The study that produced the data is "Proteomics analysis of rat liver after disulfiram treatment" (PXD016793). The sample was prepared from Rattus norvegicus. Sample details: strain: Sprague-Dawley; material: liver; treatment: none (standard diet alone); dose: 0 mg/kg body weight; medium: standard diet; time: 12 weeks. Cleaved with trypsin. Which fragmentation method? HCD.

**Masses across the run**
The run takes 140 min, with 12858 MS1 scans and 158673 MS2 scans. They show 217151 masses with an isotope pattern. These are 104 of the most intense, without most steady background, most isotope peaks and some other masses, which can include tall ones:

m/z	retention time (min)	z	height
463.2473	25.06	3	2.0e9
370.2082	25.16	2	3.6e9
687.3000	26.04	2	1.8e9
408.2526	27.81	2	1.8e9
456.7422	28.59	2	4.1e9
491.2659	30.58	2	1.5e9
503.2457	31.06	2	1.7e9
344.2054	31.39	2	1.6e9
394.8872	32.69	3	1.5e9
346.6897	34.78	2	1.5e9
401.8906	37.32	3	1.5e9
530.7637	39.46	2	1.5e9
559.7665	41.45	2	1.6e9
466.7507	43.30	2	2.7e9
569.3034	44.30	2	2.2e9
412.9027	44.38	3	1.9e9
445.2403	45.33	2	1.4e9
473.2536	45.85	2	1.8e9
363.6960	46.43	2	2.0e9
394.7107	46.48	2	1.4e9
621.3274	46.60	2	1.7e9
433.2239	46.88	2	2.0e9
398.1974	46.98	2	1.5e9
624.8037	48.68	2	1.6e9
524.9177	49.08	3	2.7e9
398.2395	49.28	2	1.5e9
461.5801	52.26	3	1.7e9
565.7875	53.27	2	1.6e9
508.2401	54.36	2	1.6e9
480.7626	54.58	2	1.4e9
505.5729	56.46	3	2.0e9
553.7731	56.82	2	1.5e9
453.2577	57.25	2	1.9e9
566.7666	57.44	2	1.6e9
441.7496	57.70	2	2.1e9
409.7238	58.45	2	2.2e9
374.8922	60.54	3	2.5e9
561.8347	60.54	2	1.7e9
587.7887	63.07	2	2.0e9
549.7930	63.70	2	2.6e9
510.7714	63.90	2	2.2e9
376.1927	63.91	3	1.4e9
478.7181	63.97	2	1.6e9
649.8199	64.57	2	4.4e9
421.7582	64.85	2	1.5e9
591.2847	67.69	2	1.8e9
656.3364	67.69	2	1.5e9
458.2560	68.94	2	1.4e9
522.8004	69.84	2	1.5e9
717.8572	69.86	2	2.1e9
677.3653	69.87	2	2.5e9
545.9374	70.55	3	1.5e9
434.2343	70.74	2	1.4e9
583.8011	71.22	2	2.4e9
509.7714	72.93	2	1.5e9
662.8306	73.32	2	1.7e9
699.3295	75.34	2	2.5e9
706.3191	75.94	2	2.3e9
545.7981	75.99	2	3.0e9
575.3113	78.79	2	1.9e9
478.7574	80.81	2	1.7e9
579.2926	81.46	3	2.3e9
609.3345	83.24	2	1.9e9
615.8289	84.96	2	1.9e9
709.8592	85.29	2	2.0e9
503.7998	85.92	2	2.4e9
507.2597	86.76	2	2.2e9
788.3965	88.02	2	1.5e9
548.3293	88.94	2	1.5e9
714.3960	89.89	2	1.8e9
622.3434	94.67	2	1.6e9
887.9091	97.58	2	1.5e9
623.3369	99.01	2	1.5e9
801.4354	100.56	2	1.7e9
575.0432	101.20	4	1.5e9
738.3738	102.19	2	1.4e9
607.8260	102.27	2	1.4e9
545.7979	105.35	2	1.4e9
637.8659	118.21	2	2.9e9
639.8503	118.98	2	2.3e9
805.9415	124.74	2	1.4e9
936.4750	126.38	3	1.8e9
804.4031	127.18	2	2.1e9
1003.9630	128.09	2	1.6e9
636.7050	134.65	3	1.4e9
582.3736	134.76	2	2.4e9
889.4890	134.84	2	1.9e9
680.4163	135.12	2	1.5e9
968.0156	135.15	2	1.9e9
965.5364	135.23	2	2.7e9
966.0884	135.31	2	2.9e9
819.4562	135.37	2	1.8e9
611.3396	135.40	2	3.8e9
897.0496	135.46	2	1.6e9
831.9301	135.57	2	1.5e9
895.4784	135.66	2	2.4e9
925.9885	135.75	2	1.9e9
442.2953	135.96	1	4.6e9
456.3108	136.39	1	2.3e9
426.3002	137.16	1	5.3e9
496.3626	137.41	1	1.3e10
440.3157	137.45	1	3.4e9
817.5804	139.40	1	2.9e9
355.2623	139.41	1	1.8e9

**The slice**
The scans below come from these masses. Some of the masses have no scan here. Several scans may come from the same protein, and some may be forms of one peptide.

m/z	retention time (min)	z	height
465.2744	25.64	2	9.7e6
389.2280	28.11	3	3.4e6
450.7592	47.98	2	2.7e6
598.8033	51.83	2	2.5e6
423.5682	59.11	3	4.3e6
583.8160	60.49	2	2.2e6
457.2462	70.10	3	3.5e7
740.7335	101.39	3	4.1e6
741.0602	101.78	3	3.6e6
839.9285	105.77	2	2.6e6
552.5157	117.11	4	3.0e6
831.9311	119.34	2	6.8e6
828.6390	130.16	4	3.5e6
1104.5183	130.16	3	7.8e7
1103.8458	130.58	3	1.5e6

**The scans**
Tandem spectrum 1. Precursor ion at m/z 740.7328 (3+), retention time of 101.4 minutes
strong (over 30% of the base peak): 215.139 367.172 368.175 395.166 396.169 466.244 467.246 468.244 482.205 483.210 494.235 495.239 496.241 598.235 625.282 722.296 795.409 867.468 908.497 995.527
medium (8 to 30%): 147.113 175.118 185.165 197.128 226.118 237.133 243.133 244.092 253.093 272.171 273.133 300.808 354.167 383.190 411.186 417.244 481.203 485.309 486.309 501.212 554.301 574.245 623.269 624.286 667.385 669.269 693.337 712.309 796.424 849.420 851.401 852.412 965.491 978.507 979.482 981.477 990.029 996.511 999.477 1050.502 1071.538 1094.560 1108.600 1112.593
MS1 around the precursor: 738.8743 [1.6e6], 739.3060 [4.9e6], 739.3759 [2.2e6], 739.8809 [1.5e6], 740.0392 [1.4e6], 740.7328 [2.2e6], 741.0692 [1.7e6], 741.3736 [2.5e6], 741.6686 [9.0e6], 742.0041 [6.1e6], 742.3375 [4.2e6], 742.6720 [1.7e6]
Assignments: y1 +K (147.11); y4 +NGV (417.24); y5 +H (554.30); y6 +I (667.39); y7 +E (796.42); y8 +A (867.47); y9 +Q (995.53); y10 +I (1108.60); b2 +EI (243.13); b4 +EE (501.21); b9 (1112.59); y9-17 (978.51); b3-18 (354.17); b4-18 (483.21); b8-18 (981.48); b9-18 (1094.56); b17-17^2 (979.48); a2 (215.14); int EIHN (494.24)
Sequence: EIEELKQELIQAEIHNGVK - very high, 99%
From: Aminoacyl tRNA synthetase complex-interacting multifunctional protein 1 (Aimp1, Q4G079)

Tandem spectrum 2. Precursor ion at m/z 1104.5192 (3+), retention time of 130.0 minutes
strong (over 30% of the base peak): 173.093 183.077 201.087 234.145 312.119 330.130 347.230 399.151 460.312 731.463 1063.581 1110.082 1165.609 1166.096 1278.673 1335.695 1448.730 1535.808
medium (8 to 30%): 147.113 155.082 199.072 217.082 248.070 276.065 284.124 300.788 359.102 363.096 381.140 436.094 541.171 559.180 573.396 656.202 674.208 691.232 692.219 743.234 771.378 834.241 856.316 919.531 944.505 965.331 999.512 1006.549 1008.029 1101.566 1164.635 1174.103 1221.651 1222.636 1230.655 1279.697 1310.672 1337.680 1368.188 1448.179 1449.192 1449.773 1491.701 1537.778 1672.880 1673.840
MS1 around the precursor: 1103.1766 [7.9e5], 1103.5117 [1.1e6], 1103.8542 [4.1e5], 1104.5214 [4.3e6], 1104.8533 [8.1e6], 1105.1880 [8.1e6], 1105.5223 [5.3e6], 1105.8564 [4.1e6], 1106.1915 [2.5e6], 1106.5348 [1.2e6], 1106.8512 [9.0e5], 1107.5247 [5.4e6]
Assignments: y1 +K (147.11); y2 +S (234.15); y3 +I (347.23); y4 +L (460.31); y5 +L (573.40); y7 +GT (731.46); y9 +GM (919.53); y10 +S (1006.55); y11 +G (1063.58); y12 +T (1164.64); y13 +G (1221.65); y14 +G (1278.67); y15 +G (1335.70); y17 +SL (1535.81); y18 +H (1672.88); y21^2 +QLT (1008.03); y23^2 +GF (1110.08); y24^2 +Q (1174.10); y25^2 +L (1230.66); y26^2 +C[+57.0215] (1310.67); y27^2 +D (1368.19); y28^2 +C[+57.0215] (1448.18); y29^2 +S (1491.70); b2 +EA (201.09); b3 +E (330.13); b6 +SC[+57.0215]D (692.22); b8 +C[+57.0215]L (965.33); y21-17^2 (999.51); y23-17^2 (1101.57); y24-17^2 (1165.61); b2-18 (183.08); b3-18 (312.12); b4-18 (399.15); b5-18 (559.18); b6-18 (674.21); b7-18 (834.24); a2 (173.09); int ES-18 (199.07); int ES (217.08); int SC[+57.0215] (248.07); int C[+57.0215]D (276.07); int SC[+57.0215]D (363.10); int C[+57.0215]DC[+57.0215] (436.09)
Sequence: EAESC[+57.0215]DC[+57.0215]LQGFQLTHSLGGGTGSGMGTLLISK - very high, 99%
From: Tubulin beta-5 chain (Tubb5, P69897) (or a close relative)

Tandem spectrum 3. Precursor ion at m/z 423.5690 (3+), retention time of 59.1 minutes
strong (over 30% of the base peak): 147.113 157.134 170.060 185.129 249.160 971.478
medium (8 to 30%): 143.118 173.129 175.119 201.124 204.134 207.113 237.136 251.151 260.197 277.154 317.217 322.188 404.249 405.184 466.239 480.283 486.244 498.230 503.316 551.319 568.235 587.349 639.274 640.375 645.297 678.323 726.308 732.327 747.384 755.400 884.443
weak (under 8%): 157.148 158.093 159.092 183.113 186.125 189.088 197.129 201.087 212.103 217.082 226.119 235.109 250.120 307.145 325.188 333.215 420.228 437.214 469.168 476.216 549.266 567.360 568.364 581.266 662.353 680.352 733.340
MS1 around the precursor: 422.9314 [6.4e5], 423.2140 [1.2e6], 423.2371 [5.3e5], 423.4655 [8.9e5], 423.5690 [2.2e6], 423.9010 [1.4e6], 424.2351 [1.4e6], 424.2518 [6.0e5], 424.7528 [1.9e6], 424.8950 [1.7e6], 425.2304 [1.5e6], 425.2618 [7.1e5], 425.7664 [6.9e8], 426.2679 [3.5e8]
Assignments: y1 +K (147.11); y3 +SV (333.22); y4 +A (404.25); y5 +V (503.32); y6 +H (640.38); y7 +D (755.40); y8 +E (884.44); y9 +S (971.48); y9^2 (486.24); b2 +LA (185.13); a2 (157.13); int SEDH (469.17)
Sequence: LAISEDHVASVK - high, 90%
From: Echinoderm microtubule-associated protein-like 4 (Eml4, A0A0G2K2Z0)

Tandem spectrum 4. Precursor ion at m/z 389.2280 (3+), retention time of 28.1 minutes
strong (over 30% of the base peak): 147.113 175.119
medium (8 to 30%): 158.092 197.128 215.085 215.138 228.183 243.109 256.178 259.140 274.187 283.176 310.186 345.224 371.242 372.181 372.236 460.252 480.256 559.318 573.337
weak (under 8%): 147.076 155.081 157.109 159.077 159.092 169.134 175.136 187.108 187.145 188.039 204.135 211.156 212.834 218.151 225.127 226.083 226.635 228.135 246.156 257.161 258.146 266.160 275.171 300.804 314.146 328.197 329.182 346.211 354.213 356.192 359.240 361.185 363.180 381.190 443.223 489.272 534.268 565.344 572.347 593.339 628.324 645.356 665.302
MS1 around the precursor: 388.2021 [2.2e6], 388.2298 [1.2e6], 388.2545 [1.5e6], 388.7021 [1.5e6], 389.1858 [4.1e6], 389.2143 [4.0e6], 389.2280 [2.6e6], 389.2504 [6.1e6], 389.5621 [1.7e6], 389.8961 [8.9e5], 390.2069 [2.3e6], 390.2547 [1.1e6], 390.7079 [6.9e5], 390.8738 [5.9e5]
Assignments: y1 +K (147.11); y2 +A (218.15); y3 +Q (346.21); y4 +N (460.25); y5 +I (573.34); b2 +HK (266.16); b3 +D (381.19); b4 +V (480.26); b5 +I (593.34); y3-18 (328.20); y3-17 (329.18); y4-17 (443.22); b3-18 (363.18); a5 (565.34); int NQA (314.15); int INQ (356.19)
Sequence: HKDVIINQAK - very high, 99%
From: Echinoderm microtubule-associated protein-like 4 (Eml4, A0A0G2K2Z0)

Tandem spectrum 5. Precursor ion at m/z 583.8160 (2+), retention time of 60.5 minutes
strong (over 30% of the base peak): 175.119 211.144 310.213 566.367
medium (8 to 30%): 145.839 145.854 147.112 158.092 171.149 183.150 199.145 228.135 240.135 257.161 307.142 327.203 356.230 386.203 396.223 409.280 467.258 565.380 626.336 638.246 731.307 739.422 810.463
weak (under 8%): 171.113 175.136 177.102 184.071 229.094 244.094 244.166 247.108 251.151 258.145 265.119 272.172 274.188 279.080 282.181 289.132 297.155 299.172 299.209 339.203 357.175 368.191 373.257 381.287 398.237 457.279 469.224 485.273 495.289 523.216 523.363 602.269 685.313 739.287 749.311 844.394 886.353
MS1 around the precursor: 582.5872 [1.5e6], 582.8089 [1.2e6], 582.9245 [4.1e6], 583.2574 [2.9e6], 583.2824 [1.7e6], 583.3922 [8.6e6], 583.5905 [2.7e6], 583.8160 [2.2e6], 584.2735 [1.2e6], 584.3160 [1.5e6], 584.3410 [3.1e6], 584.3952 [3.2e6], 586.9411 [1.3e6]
Assignments: y1 +R (175.12); y6 (626.34); y7 +L (739.42); y8 +A (810.46); b3 +ADG (244.09); b4 +L (357.18); y1-17 (158.09); int LGG (228.14); int ALGG (299.17)
Sequence: ADGLALGGSHLR - high, 90%
From: Ribonucleoprotein PTB-binding 1 (Raver1, Q5XI28)

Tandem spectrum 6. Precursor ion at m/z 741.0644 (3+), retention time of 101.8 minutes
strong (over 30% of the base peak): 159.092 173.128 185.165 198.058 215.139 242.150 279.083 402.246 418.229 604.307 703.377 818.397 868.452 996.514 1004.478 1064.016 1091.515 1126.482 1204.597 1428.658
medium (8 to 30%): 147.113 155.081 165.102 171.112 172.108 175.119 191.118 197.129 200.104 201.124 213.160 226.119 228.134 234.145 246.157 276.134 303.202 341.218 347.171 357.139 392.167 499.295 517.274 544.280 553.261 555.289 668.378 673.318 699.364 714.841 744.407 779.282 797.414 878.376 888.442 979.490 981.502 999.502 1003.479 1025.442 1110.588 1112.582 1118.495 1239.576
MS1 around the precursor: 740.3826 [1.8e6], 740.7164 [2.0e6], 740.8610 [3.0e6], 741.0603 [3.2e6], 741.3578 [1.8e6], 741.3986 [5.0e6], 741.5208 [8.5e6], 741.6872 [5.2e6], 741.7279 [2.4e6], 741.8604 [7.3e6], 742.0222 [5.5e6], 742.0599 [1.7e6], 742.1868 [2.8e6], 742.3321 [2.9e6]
Against scan 1, the neutral mass is about 0.99 Da heavier. Recurring here: scan 1's b9 and y1. Shifted by that mass: that scan's y4 to 418.23, y5 to 555.29, y6 to 668.38, y7 to 797.41, y8 to 868.45.
Assignments: y1 +K (147.11); y3 +GV (303.20); y4 +N[+0.9840] (418.23); y5 +H (555.29); y6 +I (668.38); y7 +E (797.41); y8 +A (868.45); y9 +Q (996.51); b8 (999.50); b9 +L (1112.58); y9-17 (979.49); a2 (215.14)
Sequence: EIEELKQELIQAEIHN[+0.9840]GVK - very high, 98%
From: Aminoacyl tRNA synthetase complex-interacting multifunctional protein 1 (Aimp1, Q4G079)

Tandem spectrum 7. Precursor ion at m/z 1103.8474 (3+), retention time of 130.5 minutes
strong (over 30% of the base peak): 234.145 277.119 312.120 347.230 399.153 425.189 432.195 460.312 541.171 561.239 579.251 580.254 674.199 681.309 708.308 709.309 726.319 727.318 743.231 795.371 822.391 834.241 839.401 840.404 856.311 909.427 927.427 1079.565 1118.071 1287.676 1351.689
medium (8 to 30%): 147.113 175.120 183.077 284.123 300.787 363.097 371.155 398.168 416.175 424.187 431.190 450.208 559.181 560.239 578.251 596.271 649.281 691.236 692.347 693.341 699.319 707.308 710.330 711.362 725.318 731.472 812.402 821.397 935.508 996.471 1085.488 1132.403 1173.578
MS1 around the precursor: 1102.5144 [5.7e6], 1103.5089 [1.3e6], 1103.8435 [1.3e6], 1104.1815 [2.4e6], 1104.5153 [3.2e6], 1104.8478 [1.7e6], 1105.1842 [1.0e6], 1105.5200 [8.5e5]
Against scan 2, this peptide measures about 2.02 Da lighter. Shared peaks include that scan's y1, y2, y3, y4 and y7.
Assignments: y1 +K (147.11); y2 +S (234.15); y3 +I (347.23); y4 +L (460.31); y7 +GTL (731.47); y11 (1079.57); y15 (1351.69); y23^2 (1118.07); b2 +[-18.0106]-EA (183.08); b3 +E (312.12); b4 +S (399.15); b5 +C[+57.0215] (559.18); b6 +D (674.20); b7 +C[+57.0215] (834.24); b10 +LQG (1132.40); y24-17^2 (1173.58); b5-18 (541.17); a3 (284.12); a4 (371.16); int SC[+57.0215]D (363.10)
Sequence: [-18.0106]-EAESC[+57.0215]DC[+57.0215]LQGFQLTHSLGGGTGSGM[+15.9949]GTLLISK - moderate, 75%
From: Tubulin beta-5 chain (Tubb5, P69897) (or a close relative), if the peptide is right

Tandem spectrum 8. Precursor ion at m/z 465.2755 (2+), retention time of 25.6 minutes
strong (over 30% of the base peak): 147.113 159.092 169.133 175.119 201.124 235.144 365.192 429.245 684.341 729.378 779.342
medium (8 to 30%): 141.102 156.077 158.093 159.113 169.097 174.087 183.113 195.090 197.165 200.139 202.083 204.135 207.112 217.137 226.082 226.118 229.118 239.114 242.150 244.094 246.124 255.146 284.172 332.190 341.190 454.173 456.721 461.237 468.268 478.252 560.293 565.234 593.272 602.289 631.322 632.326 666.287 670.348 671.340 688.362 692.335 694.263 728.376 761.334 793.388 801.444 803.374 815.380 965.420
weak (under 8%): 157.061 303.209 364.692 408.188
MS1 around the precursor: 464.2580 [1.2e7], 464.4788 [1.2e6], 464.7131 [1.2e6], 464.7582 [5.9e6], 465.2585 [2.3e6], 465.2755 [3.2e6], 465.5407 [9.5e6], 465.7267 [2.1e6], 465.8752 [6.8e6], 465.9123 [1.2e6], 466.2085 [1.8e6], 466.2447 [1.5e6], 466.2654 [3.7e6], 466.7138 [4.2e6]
Assignments: y1 +K (147.11); y3 +NA (332.19); y4 +E (461.24); y5 +V (560.29); y6 +Q (688.36); y7 +L (801.44); y2-18 (200.14); y2-17 (201.12); y6-18 (670.35); y6-17 (671.34)
Sequence: KLQVENAK - very high, 98%
From: Aminoacyl tRNA synthetase complex-interacting multifunctional protein 1 (Aimp1, Q4G079)
Further peaks fit a co-eluting peptide: VENSWGEDHGHK, charge 3, m/z 465.54; its peaks: b2 (229.12); y2 (284.17); y3 (341.19); y4 (478.25); y7 (779.34); y8 (965.42)

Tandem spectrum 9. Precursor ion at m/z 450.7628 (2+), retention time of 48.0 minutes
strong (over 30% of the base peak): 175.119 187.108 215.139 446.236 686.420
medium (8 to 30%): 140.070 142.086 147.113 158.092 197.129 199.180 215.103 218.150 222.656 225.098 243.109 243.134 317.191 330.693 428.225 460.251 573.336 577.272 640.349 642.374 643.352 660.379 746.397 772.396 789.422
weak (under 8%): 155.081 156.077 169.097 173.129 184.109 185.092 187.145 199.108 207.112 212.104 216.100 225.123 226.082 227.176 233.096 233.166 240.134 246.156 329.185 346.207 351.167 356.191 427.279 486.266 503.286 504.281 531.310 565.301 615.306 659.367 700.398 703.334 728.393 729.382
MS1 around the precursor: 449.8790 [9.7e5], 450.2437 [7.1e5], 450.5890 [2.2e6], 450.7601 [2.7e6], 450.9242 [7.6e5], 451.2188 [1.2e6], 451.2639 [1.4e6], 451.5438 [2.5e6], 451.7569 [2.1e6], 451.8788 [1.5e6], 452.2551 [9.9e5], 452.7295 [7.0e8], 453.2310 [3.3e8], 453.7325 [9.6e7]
Against scan 4, this peptide measures about 265.15 Da lighter. Recurring here: that scan's y1, y2, y3, y4 and y5. Shifted by that mass: that scan's b4 to 215.10 (b2 here).
Assignments: y1 +K (147.11); y2 +A (218.15); y3 +Q (346.21); y4 +N (460.25); y5 +I (573.34); y6 +I (686.42); b2 +DV (215.10); y3-17 (329.19); a2 (187.11); int INQ (356.19)
Sequence: DVIINQAK - very high, 99%
From: Echinoderm microtubule-associated protein-like 4 (Eml4, A0A0G2K2Z0)

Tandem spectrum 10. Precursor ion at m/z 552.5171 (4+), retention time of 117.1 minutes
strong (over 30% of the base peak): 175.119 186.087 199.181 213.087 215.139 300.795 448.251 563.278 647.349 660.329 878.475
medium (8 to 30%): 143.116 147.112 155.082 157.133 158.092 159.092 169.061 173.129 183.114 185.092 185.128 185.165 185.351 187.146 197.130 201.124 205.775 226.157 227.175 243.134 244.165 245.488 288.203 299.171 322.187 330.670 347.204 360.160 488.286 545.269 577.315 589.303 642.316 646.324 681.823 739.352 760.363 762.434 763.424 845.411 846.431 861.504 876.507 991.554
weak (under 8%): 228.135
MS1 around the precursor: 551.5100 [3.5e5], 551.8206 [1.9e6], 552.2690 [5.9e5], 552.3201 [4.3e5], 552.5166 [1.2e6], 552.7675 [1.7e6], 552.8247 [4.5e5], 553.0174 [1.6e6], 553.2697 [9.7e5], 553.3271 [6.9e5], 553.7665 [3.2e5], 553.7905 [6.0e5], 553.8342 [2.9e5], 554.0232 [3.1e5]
Assignments: no ion series assigned
Sequence: unassigned

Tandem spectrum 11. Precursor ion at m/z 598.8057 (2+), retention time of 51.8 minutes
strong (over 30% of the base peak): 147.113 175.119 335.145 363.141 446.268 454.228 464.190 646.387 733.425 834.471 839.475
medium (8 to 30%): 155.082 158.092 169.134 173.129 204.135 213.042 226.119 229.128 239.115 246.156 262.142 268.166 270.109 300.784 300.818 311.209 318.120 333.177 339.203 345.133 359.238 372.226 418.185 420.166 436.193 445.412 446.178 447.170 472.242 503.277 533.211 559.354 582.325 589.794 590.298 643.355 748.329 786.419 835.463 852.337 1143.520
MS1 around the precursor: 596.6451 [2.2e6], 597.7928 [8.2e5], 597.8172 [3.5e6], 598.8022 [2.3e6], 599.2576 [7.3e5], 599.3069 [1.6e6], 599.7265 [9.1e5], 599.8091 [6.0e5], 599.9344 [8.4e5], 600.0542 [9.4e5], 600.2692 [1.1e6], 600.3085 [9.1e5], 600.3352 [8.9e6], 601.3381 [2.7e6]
Assignments: y1 +R (175.12); y2 +A (246.16); y3 +I (359.24); y4 +S (446.27); y5 +I (559.35); y6 +S (646.39); y7 +S (733.43); y8 +T (834.47); b3 +[-17.0265]-QNH (363.14); b4 +T (464.19); y1-17 (158.09); y2-17 (229.13); b3-18 (345.13); b4-18 (446.18); b4-17 (447.17); b5-18 (533.21); a3 (335.15); a4 (436.19); precursor-18^2 (589.79); precursor-17^2 (590.30); int HT (239.12)
Sequence: [-17.0265]-QNHTSSISIAR - very high, 99%
From: Echinoderm microtubule-associated protein-like 4 (Eml4, A0A0G2K2Z0)

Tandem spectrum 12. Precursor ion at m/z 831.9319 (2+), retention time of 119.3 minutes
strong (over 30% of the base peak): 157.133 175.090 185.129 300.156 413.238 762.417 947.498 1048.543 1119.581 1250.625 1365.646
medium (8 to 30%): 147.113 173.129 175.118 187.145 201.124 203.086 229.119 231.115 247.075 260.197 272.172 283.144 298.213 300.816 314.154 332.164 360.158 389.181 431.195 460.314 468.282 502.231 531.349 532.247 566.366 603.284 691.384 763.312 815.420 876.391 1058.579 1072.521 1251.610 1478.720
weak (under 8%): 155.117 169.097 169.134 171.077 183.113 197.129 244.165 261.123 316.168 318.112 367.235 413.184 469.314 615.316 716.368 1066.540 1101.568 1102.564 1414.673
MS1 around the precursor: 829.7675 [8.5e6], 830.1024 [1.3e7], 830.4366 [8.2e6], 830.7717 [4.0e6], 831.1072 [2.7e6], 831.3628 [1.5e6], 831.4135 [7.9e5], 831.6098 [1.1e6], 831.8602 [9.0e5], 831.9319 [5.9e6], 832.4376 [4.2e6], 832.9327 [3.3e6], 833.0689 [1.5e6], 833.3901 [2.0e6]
Assignments: y1 +K (147.11); y2 +L (260.20); y4 +SL (460.31); y5 +A (531.35); y6 +C[+57.0215] (691.38); y7 +A (762.42); y9 +NA (947.50); y10 +T (1048.54); y11 +A (1119.58); y12 +M (1250.63); y13 +D (1365.65); y14 +L (1478.72); b2 +LA (185.13); b3 +L (298.21); b4 +D (413.24); b6 +MA (615.32); b7 +T (716.37); y11-18 (1101.57); y11-17 (1102.56); a2 (157.13); int SL-28 (173.13); int MA-28 (175.09); int SL-18 (183.11); int SL (201.12); int MA (203.09); int LD (229.12); int DM (247.08); int ALD (300.16); int DMA (318.11); int LDM (360.16); int ALDM (431.20)
Sequence: LALDMATNAAC[+57.0215]ASLLK - very high, 99%
From: Osteoclast-stimulating factor 1 (Ostf1, Q6P686)

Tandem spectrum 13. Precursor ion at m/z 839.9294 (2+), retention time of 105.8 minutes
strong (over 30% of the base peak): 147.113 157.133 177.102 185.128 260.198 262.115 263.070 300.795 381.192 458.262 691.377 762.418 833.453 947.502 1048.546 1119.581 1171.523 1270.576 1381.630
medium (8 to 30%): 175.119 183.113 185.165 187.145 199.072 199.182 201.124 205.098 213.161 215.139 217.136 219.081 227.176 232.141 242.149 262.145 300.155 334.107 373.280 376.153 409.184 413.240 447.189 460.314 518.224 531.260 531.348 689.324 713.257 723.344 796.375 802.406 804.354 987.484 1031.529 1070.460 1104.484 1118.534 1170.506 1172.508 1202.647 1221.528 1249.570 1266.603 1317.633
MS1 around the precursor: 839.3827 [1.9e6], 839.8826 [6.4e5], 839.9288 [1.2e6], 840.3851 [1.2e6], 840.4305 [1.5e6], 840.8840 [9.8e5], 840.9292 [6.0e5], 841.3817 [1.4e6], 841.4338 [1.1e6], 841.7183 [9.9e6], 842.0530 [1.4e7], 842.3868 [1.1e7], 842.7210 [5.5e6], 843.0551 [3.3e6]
Against scan 12, this peptide measures about 15.99 Da heavier. Recurring here: scan 12's y2, y4, y5, y6, y7, y9, y10 and y11. Moved by the same mass: scan 12's y12 to 1266.60, y13 to 1381.63.
Assignments: y1 +K (147.11); y2 +L (260.20); y3 +L (373.28); y4 +S (460.31); y5 +A (531.35); y6 +C[+57.0215] (691.38); y7 +A (762.42); y8 +A (833.45); y9 +N (947.50); y10 +T (1048.55); y11 +A (1119.58); y12 +M[+15.9949] (1266.60); y13 +D (1381.63); b2 +LA (185.13); b4 +LD (413.24); y10-17 (1031.53); a2 (157.13); int SL-18 (183.11); int LL-28 (199.18); int SL (201.12); int M[+15.9949]A (219.08); int LL (227.18); int DM[+15.9949] (263.07); int ALD (300.16); int DM[+15.9949]A (334.11); int LDM[+15.9949] (376.15); int ALDM[+15.9949] (447.19)
Sequence: LALDM[+15.9949]ATNAAC[+57.0215]ASLLK - very high, 99%
From: Osteoclast-stimulating factor 1 (Ostf1, Q6P686)

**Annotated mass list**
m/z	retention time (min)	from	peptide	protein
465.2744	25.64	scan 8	KLQVENAK	Aimp1
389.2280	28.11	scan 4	HKDVIINQAK	Eml4
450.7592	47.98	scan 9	DVIINQAK	Eml4
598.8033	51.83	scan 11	[-17.0265]-QNHTSSISIAR	Eml4
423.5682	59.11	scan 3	LAISEDHVASVK	Eml4
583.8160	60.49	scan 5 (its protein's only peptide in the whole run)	ADGLALGGSHLR	Raver1 (rests on one peptide)
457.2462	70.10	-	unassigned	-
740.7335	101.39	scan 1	EIEELKQELIQAEIHNGVK	Aimp1
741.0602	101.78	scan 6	EIEELKQELIQAEIHN[+0.9840]GVK	Aimp1
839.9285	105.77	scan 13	LALDM[+15.9949]ATNAAC[+57.0215]ASLLK	Ostf1
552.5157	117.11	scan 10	unassigned	-
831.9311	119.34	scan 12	LALDMATNAAC[+57.0215]ASLLK	Ostf1
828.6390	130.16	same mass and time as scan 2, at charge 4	EAESC[+57.0215]DC[+57.0215]LQGFQLTHSLGGGTGSGMGTLLISK	Tubb5 (or a close relative)
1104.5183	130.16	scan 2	EAESC[+57.0215]DC[+57.0215]LQGFQLTHSLGGGTGSGMGTLLISK	Tubb5 (or a close relative)
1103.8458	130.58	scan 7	[-18.0106]-EAESC[+57.0215]DC[+57.0215]LQGFQLTHSLGGGTGSGM[+15.9949]GTLLISK (uncertain)	Tubb5 (or a close relative), if the peptide is right

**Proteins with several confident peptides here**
- Scans 1, 6 and 8: 2 peptides of Aminoacyl tRNA synthetase complex-interacting multifunctional protein 1 (Aimp1, Q4G079). These scans cover residues 62-69 and 73-91 of its 321 residues.
- Scans 3, 4, 9 and 11: 4 peptides of Echinoderm microtubule-associated protein-like 4 (Eml4, A0A0G2K2Z0). These scans cover residues 52-63, 93-103 and 215-224 of its 979 residues.